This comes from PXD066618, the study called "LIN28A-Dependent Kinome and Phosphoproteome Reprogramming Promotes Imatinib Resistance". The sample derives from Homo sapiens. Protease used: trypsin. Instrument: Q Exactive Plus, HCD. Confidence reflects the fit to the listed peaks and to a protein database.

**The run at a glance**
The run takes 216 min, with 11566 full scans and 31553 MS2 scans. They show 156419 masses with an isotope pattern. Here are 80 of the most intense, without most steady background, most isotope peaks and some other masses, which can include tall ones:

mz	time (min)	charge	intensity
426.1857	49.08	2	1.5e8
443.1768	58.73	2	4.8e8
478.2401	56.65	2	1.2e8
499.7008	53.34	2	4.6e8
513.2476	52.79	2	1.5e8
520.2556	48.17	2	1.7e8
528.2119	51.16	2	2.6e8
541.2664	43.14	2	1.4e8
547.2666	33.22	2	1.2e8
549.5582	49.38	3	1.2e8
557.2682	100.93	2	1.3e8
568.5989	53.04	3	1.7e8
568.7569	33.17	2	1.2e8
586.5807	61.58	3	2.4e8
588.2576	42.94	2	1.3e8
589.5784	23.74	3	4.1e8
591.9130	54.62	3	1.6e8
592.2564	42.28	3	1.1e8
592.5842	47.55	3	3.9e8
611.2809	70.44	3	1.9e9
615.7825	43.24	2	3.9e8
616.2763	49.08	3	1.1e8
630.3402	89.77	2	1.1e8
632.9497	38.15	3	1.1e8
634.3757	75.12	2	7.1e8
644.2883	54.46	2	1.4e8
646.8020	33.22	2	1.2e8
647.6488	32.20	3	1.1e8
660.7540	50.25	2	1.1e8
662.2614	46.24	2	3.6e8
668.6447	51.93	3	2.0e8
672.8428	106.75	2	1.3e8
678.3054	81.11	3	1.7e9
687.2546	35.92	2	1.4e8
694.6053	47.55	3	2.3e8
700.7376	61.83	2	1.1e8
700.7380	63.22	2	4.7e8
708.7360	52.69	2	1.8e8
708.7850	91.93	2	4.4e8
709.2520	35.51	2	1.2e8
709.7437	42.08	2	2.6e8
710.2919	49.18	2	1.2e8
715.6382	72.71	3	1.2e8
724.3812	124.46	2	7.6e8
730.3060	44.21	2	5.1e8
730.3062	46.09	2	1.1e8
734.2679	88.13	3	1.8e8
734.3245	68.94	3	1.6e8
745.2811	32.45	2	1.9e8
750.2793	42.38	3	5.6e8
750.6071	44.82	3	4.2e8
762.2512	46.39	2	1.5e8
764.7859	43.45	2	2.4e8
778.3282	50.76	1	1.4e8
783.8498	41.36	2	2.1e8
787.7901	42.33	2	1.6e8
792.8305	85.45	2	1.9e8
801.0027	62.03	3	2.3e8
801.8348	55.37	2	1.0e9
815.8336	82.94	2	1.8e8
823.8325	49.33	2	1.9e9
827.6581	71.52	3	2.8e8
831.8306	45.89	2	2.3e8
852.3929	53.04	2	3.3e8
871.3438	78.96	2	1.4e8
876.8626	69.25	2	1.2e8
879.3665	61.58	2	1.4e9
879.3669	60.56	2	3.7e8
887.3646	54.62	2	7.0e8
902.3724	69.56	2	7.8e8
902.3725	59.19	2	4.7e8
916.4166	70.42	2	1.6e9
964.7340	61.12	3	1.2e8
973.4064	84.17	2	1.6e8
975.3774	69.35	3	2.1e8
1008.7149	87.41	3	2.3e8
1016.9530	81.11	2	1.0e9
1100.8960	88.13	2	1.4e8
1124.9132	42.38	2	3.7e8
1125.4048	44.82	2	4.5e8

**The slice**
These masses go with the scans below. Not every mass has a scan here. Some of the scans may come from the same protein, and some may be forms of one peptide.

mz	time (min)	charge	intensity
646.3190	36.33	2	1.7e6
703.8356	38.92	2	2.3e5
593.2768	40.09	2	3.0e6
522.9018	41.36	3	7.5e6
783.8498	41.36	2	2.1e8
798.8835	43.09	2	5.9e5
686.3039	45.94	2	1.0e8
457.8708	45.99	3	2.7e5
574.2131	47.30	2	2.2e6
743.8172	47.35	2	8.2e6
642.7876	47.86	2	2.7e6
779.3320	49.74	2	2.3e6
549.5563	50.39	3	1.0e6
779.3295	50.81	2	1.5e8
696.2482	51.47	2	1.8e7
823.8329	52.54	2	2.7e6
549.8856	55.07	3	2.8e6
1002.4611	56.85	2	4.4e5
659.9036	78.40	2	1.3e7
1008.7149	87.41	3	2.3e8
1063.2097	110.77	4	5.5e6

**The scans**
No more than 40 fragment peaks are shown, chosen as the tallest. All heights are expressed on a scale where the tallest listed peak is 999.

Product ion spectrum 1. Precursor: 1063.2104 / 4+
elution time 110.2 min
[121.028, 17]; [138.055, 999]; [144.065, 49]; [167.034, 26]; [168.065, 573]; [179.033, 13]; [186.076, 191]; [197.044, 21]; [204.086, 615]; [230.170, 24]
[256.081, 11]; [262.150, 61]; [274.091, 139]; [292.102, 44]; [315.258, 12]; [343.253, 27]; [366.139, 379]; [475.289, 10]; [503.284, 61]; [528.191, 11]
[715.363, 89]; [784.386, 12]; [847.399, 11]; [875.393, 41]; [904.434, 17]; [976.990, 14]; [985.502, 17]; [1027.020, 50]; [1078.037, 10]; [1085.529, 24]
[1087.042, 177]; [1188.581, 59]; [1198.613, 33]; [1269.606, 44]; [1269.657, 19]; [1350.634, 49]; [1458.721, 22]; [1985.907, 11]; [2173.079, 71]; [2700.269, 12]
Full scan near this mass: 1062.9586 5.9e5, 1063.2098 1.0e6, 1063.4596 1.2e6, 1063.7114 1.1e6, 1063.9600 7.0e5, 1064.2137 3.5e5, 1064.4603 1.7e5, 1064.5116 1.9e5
Call: [TMT6plex]-LC[Carbamidomethyl]PDC[Carbamidomethyl]PLLAPLN[Glycan:HexNAc5Hex6NeuAc1]DSR picked at isotope +1 (0.90)
Fragment matches:
HexNAc fragment	138.06
HexNAc fragment	144.07
HexNAc-2H2O	168.07
HexNAc-H2O	186.08
HexNAc	204.09
tag ion	230.17
y2	262.15
NeuAc-H2O	274.09
NeuAc	292.10
a1	315.26
b1	343.25
HexHexNAc	366.14
a2	475.29
b2	503.28
Hex2HexNAc	528.19
b4	715.36
a5	847.40
b5	875.39
Y0++	985.50
b7	1085.53
Y1++	1087.04
Y2++	1188.58
b8	1198.61
Y3++	1269.61
b9	1269.66
Y4++	1350.63
Y1	2173.08
Y4	2700.27

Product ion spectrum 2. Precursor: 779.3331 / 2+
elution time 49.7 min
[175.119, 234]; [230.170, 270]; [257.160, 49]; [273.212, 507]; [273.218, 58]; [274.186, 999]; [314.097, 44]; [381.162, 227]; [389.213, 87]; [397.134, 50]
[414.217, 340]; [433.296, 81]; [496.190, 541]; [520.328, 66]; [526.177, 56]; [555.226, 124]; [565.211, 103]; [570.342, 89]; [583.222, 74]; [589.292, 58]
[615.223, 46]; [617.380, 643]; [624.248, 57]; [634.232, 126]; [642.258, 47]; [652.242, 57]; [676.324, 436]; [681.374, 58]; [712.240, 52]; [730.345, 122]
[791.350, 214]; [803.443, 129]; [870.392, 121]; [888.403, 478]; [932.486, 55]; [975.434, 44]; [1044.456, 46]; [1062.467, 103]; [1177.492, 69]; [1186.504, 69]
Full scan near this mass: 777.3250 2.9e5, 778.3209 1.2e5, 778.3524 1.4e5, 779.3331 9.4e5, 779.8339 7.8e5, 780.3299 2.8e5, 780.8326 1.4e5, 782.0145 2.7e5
Call: [TMT6plex]-C[Trioxidation]DSSPDSAEDVR (0.90)
Fragment matches:
y1	175.12
tag ion	230.17
y2-NH3	257.16
y2	274.19
b1	381.16
y3	389.21
b2	496.19
a3	555.23
b3-H2O	565.21
b3	583.22
y5	589.29
int. PDSAED	615.22
b4-H2O	652.24
y6	676.32
y7	791.35
y8-H2O	870.39
y8	888.40
y9	975.43
y10-H2O	1044.46
y10	1062.47
y11	1177.49

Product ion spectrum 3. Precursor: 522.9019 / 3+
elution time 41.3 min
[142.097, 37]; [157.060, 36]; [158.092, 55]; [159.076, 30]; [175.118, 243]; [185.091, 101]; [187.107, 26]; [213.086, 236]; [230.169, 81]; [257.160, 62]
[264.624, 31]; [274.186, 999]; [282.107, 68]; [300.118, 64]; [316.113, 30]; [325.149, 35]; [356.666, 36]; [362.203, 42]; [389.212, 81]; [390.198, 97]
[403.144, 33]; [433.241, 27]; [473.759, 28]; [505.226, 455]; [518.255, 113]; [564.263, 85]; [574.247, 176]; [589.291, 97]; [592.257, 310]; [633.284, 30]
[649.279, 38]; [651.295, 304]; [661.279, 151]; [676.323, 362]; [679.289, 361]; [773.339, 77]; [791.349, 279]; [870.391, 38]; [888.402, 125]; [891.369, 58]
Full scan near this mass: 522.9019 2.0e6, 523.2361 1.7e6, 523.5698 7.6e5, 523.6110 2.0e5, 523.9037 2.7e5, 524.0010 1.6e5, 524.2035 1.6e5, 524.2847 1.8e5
Against scan 2, this peptide measures about 9.03 Da heavier. The peaks in common include scan 2's y1, y2, y3, y5, y6, y7 and y8. Moved by the same mass: that scan's b1 to 390.20, b2 to 505.23, b3 to 592.26.
Call: [TMT6plex]-C[Carbamidomethyl]DSSPDSAEDVR (0.99)
Fragment matches:
y1-NH3	158.09
int. SA	159.08
y1	175.12
int. SP	185.09
int. PD	213.09
tag ion	230.17
y2-NH3	257.16
y2	274.19
int. SPD-H2O	282.11
int. SPD	300.12
int. AED	316.11
a1	362.20
y3	389.21
b1	390.20
int. DSAE	403.14
b2	505.23
y4	518.26
a3	564.26
b3-H2O	574.25
y5	589.29
b3	592.26
a4	651.30
b4-H2O	661.28
y6	676.32
b4	679.29
y7-H2O	773.34
y7	791.35
y8-H2O	870.39
y8	888.40
b6	891.37

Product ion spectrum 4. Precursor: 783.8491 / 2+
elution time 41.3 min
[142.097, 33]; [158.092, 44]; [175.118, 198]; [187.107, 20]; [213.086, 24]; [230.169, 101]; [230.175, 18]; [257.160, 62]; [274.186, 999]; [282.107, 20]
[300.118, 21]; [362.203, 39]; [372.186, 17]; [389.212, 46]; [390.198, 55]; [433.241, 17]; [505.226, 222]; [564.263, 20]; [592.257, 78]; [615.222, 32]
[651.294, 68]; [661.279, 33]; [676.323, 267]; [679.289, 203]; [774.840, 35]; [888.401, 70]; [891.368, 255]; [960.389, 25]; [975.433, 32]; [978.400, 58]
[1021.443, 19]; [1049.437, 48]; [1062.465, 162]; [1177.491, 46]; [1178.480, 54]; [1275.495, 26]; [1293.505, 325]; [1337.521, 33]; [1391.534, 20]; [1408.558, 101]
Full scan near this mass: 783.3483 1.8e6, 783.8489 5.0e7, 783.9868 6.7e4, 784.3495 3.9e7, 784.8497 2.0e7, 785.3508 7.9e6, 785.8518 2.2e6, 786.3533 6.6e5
The same neutral mass as scan 3, at another charge and at about the same time. Recurring here: that scan's b3, b4, b6, y1, y2, y3, y6 and y8.
Call: [TMT6plex]-C[Carbamidomethyl]DSSPDSAEDVR (0.99)
Fragment matches:
y1-NH3	158.09
y1	175.12
int. PD	213.09
tag ion	230.17
y2-NH3	257.16
y2	274.19
int. SPD-H2O	282.11
int. SPD	300.12
a1	362.20
y3-NH3	372.19
y3	389.21
b1	390.20
b2	505.23
a3	564.26
b3	592.26
int. PDSAED	615.22
a4	651.29
b4-H2O	661.28
y6	676.32
b4	679.29
parent-H2O++	774.84
y8	888.40
b6	891.37
b7-H2O	960.39
y9	975.43
b7	978.40
a8	1021.44
b8	1049.44
y10	1062.47
y11	1177.49
b9	1178.48
b10-H2O	1275.50
b10	1293.51

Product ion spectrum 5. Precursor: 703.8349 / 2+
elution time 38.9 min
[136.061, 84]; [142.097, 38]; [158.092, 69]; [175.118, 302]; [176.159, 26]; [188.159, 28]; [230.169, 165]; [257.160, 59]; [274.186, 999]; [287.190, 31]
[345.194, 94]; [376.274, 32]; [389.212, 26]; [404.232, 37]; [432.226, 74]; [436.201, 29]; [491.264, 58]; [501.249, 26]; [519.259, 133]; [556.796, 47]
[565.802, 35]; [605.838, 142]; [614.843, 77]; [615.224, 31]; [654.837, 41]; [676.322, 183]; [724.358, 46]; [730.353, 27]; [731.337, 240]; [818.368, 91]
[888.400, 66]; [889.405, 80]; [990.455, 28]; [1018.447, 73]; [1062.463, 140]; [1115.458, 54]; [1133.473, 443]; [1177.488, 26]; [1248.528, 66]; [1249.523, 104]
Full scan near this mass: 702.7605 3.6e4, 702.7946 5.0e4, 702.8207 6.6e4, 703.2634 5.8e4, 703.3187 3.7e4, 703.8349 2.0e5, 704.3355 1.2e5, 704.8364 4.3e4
Compared with scan 4, the neutral mass is about 160.03 Da lighter. Recurring here: that scan's y1, y2, y3, y6, y8 and y10. Moved by the same mass: scan 4's b2 to 345.19 (b1 here), b3 to 432.23 (b2 here), b4 to 519.26 (b3 here), b6 to 731.34 (b5 here), b7 to 818.37 (b6 here).
Call: [TMT6plex]-DSSPDSAEDVR (0.99)
Fragment matches:
y1-NH3	158.09
y1	175.12
tag ion	230.17
y2-NH3	257.16
y2	274.19
b1	345.19
y3	389.21
a2	404.23
b2	432.23
a3	491.26
b3-H2O	501.25
b3	519.26
int. PDSAED	615.22
y6	676.32
b5	731.34
b6	818.37
y8	888.40
b7	889.41
a8	990.46
b8	1018.45
y10	1062.46
b9-H2O	1115.46
b9	1133.47

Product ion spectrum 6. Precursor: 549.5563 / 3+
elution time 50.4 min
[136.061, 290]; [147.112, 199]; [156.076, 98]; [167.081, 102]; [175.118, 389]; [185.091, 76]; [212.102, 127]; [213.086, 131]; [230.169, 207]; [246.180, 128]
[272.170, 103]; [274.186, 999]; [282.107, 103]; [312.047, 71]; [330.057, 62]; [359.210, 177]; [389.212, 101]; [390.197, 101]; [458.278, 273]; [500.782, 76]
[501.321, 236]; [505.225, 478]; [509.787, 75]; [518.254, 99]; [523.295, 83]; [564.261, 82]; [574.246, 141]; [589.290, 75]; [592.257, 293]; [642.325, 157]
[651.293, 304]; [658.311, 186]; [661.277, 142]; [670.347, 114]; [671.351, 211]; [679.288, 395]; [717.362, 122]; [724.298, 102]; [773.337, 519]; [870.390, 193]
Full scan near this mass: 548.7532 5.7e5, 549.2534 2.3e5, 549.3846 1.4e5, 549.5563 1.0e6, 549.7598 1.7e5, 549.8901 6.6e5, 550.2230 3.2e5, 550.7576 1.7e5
Against scan 3, this peptide measures about 79.96 Da heavier. The peaks in common include scan 3's b2, b3, b4, y1, y2, y3, y4 and y5.
Call: [TMT6plex]-C[Carbamidomethyl]DSSPDS[Phospho]AEDVR (0.99)
Fragment matches:
int. SP-H2O	167.08
y1	175.12
int. SP	185.09
int. PD	213.09
tag ion	230.17
y2	274.19
y3	389.21
b1	390.20
b2	505.23
y4	518.25
a3	564.26
b3-H2O	574.25
y5	589.29
b3	592.26
a4	651.29
y6-H3PO4	658.31
b4-H2O	661.28
b4	679.29
y7-H3PO4	773.34
y8-H3PO4	870.39

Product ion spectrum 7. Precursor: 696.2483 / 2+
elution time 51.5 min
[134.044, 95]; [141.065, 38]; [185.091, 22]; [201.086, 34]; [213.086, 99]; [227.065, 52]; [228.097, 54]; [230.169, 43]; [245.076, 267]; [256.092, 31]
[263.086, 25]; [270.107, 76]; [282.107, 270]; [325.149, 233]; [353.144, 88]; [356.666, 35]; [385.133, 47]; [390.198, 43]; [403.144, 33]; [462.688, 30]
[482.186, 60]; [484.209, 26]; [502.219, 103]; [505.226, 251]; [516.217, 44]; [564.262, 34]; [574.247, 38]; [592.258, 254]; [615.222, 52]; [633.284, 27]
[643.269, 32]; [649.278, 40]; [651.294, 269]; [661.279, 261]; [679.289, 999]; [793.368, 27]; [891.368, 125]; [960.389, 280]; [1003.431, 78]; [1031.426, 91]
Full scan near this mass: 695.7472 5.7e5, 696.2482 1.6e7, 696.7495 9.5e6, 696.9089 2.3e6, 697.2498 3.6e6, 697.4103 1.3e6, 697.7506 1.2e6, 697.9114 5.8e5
Against scan 6, this peptide measures about 255.17 Da lighter. Recurring here: scan 6's b1, b2, b3 and b4. Moved by the same mass: that scan's y3 to 134.04 (y1 here), y4 to 263.09 (y2 here).
Call: [TMT6plex]-C[Carbamidomethyl]DSSPDS[Phospho]AED (0.99)
Fragment matches:
y1	134.04
int. SP	185.09
int. AE	201.09
int. PD	213.09
tag ion	230.17
y2-H2O	245.08
y2	263.09
b1	390.20
y4-H3PO4	403.14
b2	505.23
a3	564.26
b3-H2O	574.25
b3	592.26
y6-H3PO4	615.22
a4	651.29
b4-H2O	661.28
b4	679.29
b6	891.37
b7-H3PO4	960.39
b8-H3PO4	1031.43

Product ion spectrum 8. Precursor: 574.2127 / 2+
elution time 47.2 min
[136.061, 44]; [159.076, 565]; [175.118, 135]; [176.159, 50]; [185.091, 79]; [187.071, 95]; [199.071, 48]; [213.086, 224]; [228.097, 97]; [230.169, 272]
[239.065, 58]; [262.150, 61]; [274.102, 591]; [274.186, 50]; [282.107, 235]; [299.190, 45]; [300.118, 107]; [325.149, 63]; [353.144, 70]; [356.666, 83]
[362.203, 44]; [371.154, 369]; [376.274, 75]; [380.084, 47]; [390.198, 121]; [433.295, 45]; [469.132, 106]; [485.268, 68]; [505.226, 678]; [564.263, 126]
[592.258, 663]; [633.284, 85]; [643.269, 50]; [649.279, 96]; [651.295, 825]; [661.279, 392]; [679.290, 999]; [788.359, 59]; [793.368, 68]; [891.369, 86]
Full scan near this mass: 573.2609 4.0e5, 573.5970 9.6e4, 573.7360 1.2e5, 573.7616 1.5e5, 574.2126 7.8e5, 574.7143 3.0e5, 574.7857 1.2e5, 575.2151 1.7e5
Compared with scan 7, this peptide measures about 244.07 Da lighter. Recurring here: that scan's b1, b2, b3, b4 and b6.
Call: [TMT6plex]-C[Carbamidomethyl]DSSPDS[Phospho]A (0.99)
Fragment matches:
y2-H3PO4	159.08
int. SP	185.09
int. PD	213.09
tag ion	230.17
y3-H3PO4	274.10
int. SPD-H2O	282.11
int. SPD	300.12
a1	362.20
y4-H3PO4	371.15
int. PDS[Phospho]	380.08
b1	390.20
y4	469.13
b2	505.23
a3	564.26
b3	592.26
a4	651.30
b4-H2O	661.28
b4	679.29
b6	891.37

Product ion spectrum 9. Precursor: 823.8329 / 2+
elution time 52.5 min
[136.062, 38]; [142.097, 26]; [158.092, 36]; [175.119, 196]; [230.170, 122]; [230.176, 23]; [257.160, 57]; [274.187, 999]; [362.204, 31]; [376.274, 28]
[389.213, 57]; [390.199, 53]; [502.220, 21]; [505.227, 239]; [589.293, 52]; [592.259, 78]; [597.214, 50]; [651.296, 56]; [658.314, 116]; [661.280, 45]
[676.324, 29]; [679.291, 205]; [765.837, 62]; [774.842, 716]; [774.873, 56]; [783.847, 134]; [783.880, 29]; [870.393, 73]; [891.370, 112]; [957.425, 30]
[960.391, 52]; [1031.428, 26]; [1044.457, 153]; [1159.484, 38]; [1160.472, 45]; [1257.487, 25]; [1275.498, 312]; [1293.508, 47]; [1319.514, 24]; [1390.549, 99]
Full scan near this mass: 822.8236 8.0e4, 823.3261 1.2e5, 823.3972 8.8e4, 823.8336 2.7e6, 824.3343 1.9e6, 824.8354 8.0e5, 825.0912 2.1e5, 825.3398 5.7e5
Same neutral mass as scan 6, in a different charge state, but 2 min later. Recurring here: scan 6's b1, b2, b3, b4, y1, y2, y3 and y5.
Call: [TMT6plex]-C[Carbamidomethyl]DSSPDS[Phospho]AEDVR (0.99)
Fragment matches:
y1-NH3	158.09
y1	175.12
tag ion	230.17
y2-NH3	257.16
y2	274.19
a1	362.20
y3	389.21
b1	390.20
b2	505.23
y5	589.29
b3	592.26
a4	651.30
y6-H3PO4	658.31
b4-H2O	661.28
b4	679.29
parent-H3PO4++	774.84
y8-H3PO4	870.39
b6	891.37
y9-H3PO4	957.43
b7-H3PO4	960.39
b8-H3PO4	1031.43
y10-H3PO4	1044.46
y11-H3PO4	1159.48
b9-H3PO4	1160.47
b10-H3PO4	1275.50

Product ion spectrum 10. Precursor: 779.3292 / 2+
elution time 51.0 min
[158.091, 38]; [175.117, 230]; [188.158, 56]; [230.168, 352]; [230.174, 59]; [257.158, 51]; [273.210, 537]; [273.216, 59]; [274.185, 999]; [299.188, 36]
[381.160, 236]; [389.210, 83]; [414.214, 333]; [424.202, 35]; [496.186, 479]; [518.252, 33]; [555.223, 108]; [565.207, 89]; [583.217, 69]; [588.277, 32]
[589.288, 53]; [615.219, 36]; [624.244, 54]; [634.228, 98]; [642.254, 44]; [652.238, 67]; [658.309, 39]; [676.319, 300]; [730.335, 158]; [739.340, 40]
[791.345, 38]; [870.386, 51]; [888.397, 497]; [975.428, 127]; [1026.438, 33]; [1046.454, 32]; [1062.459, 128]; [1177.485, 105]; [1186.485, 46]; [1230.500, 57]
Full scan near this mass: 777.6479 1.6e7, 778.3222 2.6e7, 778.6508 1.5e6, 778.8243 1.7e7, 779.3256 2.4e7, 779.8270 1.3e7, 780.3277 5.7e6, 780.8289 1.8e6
Same precursor as scan 2. The peaks in common include scan 2's y3, y5, y6, y7, y8, y9, y10 and y11.
Call: [TMT6plex]-C[Trioxidation]DSSPDSAEDVR (0.90)
Fragment matches:
y1-NH3	158.09
y1	175.12
tag ion	230.17
y2-NH3	257.16
y2	274.19
b1	381.16
y3	389.21
b2	496.19
y4	518.25
a3	555.22
b3-H2O	565.21
b3	583.22
y5	589.29
int. PDSAED	615.22
b4-H2O	652.24
y6-H2O	658.31
y6	676.32
y7	791.35
y8-H2O	870.39
y8	888.40
y9	975.43
y10	1062.46
y11	1177.49

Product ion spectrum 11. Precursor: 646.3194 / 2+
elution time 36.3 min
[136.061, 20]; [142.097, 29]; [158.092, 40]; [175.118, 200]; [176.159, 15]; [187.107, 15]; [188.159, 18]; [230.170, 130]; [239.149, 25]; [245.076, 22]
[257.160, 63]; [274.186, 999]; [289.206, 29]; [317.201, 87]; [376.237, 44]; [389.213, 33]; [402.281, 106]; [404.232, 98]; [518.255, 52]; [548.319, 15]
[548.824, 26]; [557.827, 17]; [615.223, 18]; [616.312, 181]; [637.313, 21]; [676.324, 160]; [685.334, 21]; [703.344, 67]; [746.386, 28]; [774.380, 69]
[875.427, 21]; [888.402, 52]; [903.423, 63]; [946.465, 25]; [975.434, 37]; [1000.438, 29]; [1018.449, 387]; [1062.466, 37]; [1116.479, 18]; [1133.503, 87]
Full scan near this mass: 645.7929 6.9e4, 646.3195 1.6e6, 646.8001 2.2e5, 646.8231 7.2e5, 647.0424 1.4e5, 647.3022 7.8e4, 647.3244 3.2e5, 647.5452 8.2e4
Compared with scan 5, this peptide measures about 115.03 Da lighter. Shared peaks include that scan's y1, y2, y3, y6 and y8. Moved by the same mass: that scan's b2 to 317.20 (b1 here), b3 to 404.23 (b2 here), b5 to 616.31 (b4 here), b6 to 703.34 (b5 here), b7 to 774.38 (b6 here).
Call: [TMT6plex]-SSPDSAEDVR (0.99)
Fragment matches:
y1-NH3	158.09
y1	175.12
tag ion	230.17
int. ED	245.08
y2-NH3	257.16
y2	274.19
a1	289.21
b1	317.20
a2	376.24
y3	389.21
b2	404.23
y4	518.26
int. PDSAED	615.22
b4	616.31
parent-H2O++	637.31
y6	676.32
b5-H2O	685.33
b5	703.34
a6	746.39
b6	774.38
a7	875.43
y8	888.40
b7	903.42
y9	975.43
b8-H2O	1000.44
b8	1018.45

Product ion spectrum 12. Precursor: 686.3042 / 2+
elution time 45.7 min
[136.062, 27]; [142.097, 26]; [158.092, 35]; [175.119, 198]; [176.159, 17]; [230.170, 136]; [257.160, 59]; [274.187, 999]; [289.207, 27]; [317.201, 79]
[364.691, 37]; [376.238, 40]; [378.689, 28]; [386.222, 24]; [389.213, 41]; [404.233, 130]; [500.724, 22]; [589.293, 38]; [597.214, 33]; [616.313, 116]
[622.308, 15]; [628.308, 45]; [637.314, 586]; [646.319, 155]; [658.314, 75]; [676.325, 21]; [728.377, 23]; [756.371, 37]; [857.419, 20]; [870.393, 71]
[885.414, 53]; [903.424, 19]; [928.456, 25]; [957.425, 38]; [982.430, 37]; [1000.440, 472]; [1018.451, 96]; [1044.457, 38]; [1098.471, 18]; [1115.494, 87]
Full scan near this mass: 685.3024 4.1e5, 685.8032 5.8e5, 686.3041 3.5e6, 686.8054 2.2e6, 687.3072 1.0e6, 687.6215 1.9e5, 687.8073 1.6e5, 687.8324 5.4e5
Compared with scan 11, the neutral mass is about 79.97 Da heavier. Shared peaks include scan 11's b1, b2, b4, y1, y2 and y3.
Call: [TMT6plex]-SSPDS[Phospho]AEDVR (0.99)
Fragment matches:
y1-NH3	158.09
y1	175.12
tag ion	230.17
y2-NH3	257.16
y2	274.19
a1	289.21
b1	317.20
a2	376.24
b2-H2O	386.22
y3	389.21
b2	404.23
y5	589.29
b4	616.31
parent-H3PO4++	637.31
y6-H3PO4	658.31
b6-H3PO4	756.37
y8-H3PO4	870.39
b7-H3PO4	885.41
y9-H3PO4	957.43
b8-H3PO4	1000.44

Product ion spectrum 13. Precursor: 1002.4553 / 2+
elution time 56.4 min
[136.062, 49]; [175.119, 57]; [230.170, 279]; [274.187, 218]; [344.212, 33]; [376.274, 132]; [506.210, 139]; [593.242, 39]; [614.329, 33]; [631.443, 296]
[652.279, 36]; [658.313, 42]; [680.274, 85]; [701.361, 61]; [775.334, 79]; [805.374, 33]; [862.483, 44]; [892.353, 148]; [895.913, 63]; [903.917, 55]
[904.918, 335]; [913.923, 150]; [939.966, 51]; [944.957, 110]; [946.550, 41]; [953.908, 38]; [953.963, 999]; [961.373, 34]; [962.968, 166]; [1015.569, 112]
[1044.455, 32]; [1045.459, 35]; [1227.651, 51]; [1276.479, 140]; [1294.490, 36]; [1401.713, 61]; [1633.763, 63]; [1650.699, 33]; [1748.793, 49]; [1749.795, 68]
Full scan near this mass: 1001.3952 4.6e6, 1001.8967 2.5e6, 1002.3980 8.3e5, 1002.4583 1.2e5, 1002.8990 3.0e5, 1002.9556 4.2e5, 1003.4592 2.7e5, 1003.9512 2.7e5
Call: [TMT6plex]-C[Carbamidomethyl]DSSPDS[Phospho]AEDVRK[TMT6plex] (0.90)
Fragment matches:
tag ion	230.17
y1	376.27
y9-H3PO4++	614.33
y3	631.44
y11-H3PO4++	701.36
y6	946.55
y7-H3PO4	1015.57
y9-H3PO4	1227.65
y11-H3PO4	1401.71

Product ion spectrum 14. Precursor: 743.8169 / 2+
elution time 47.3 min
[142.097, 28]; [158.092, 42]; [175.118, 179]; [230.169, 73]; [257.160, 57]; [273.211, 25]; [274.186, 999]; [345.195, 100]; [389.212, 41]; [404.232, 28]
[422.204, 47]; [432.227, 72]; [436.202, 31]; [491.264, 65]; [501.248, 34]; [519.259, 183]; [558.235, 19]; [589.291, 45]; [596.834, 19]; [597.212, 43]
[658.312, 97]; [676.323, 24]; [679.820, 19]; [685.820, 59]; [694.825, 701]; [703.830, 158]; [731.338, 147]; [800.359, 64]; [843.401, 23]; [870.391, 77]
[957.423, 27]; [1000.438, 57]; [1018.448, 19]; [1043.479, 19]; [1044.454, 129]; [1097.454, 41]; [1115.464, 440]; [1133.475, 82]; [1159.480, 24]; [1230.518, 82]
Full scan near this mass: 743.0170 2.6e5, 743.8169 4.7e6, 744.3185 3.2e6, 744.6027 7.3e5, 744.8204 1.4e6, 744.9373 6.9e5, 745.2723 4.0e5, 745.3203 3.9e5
Relative to scan 5, the neutral mass is about 79.96 Da heavier. Recurring here: that scan's b1, b2, b3, b5, y1, y2 and y3.
Call: [TMT6plex]-DSSPDS[Phospho]AEDVR (0.99)
Fragment matches:
y1-NH3	158.09
y1	175.12
tag ion	230.17
y2-NH3	257.16
y2	274.19
b1	345.20
y3	389.21
a2	404.23
b2	432.23
a3	491.26
b3-H2O	501.25
b3	519.26
y5	589.29
y6-H3PO4	658.31
parent-H3PO4++	694.83
b5	731.34
b6-H3PO4	800.36
y8-H3PO4	870.39
y9-H3PO4	957.42
b8-H3PO4	1000.44
y10-H3PO4	1044.45
b9-H3PO4	1115.46

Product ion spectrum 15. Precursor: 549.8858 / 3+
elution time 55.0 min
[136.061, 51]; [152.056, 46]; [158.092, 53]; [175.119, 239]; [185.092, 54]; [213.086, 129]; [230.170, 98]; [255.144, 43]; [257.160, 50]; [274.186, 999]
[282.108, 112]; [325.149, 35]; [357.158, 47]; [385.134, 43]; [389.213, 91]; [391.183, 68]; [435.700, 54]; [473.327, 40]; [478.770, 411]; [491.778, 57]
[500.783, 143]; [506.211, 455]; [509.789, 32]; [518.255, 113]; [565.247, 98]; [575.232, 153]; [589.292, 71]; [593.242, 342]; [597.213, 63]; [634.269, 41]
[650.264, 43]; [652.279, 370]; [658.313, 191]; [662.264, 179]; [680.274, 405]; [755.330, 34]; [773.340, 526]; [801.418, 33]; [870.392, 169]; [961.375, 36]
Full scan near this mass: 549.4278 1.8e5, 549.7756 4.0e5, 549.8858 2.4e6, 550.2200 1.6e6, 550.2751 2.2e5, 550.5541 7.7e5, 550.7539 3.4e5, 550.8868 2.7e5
Call: [TMT6plex]-C[Carbamidomethyl]DSSPDS[Phospho]AEDVR picked at isotope +1 (0.60); anything else (0.40)
Fragment matches:
y1-NH3	158.09
y1	175.12
int. SP	185.09
int. PD	213.09
tag ion	230.17
y2-NH3	257.16
y2	274.19
y3	389.21
y8-H3PO4++	435.70
y4	518.26
y5	589.29
y6-H3PO4	658.31
y7-H3PO4	773.34
y8-H3PO4	870.39

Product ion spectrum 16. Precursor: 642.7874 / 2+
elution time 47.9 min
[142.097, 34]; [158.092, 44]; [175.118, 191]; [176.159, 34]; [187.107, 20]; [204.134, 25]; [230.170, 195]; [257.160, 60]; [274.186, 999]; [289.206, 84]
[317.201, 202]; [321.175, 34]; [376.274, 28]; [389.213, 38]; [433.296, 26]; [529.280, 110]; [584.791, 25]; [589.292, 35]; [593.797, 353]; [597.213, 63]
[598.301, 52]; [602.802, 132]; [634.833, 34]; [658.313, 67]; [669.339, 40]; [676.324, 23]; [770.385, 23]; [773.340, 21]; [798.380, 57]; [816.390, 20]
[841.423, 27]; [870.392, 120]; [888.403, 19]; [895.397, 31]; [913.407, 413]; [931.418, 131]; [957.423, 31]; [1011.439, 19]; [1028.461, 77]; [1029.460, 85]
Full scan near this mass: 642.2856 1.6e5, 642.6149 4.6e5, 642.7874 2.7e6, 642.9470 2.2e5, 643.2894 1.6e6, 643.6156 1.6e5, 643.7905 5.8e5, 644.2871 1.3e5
Compared with scan 12, the neutral mass is about 87.03 Da lighter. Recurring here: scan 12's b1, y1, y2, y3 and y5. Shifted by that mass: scan 12's b4 to 529.28 (b3 here).
Call: [TMT6plex]-SPDS[Phospho]AEDVR (0.99)
Fragment matches:
y1-NH3	158.09
y1	175.12
tag ion	230.17
y2-NH3	257.16
y2	274.19
a1	289.21
b1	317.20
y3	389.21
b3	529.28
y5	589.29
parent-H3PO4++	593.80
b4-H3PO4	598.30
y6-H3PO4	658.31
b5-H3PO4	669.34
y7-H3PO4	773.34
b6-H3PO4	798.38
y8-H3PO4	870.39
b7-H3PO4	913.41

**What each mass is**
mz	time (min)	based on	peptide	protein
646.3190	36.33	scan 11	[TMT6plex]-SSPDSAEDVR	AHSG of Bos taurus, a contaminant
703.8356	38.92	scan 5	[TMT6plex]-DSSPDSAEDVR	AHSG of Bos taurus, a contaminant
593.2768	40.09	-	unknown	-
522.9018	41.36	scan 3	[TMT6plex]-C[Carbamidomethyl]DSSPDSAEDVR	AHSG of Bos taurus, a contaminant
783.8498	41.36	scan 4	[TMT6plex]-C[Carbamidomethyl]DSSPDSAEDVR	AHSG of Bos taurus, a contaminant
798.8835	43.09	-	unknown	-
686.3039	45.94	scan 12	[TMT6plex]-SSPDS[Phospho]AEDVR	AHSG of Bos taurus, a contaminant
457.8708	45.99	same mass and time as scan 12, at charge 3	[TMT6plex]-SSPDS[Phospho]AEDVR	AHSG of Bos taurus, a contaminant
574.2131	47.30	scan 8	[TMT6plex]-C[Carbamidomethyl]DSSPDS[Phospho]A	AHSG of Bos taurus, a contaminant
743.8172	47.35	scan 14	[TMT6plex]-DSSPDS[Phospho]AEDVR	AHSG of Bos taurus, a contaminant
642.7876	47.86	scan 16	[TMT6plex]-SPDS[Phospho]AEDVR	AHSG of Bos taurus, a contaminant
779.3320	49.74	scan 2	[TMT6plex]-C[Trioxidation]DSSPDSAEDVR	AHSG of Bos taurus, a contaminant
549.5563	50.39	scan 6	[TMT6plex]-C[Carbamidomethyl]DSSPDS[Phospho]AEDVR	AHSG of Bos taurus, a contaminant
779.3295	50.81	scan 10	[TMT6plex]-C[Trioxidation]DSSPDSAEDVR	AHSG of Bos taurus, a contaminant
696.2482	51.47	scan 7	[TMT6plex]-C[Carbamidomethyl]DSSPDS[Phospho]AED	AHSG of Bos taurus, a contaminant
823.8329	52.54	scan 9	[TMT6plex]-C[Carbamidomethyl]DSSPDS[Phospho]AEDVR	AHSG of Bos taurus, a contaminant
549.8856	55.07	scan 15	[TMT6plex]-C[Carbamidomethyl]DSSPDS[Phospho]AEDVR picked at isotope +1 (uncertain)	AHSG of Bos taurus, a contaminant, if the peptide is right
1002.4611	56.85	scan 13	[TMT6plex]-C[Carbamidomethyl]DSSPDS[Phospho]AEDVRK[TMT6plex]	AHSG of Bos taurus, a contaminant
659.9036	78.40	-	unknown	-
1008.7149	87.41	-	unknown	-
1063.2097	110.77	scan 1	[TMT6plex]-LC[Carbamidomethyl]PDC[Carbamidomethyl]PLLAPLN[Glycan:HexNAc5Hex6NeuAc1]DSR picked at isotope +1	AHSG of Bos taurus, a contaminant

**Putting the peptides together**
- Scans 1, 2, 3, 4, 5, 6, 7, 8, 9, 10, 11, 12, 13, 14 and 16: 8 peptides of Alpha-2-HS-glycoprotein (AHSG, P12763, Bos taurus), a common contaminant. These scans cover residues 132-159 of its 359 residues. Scan 15 may belong here too.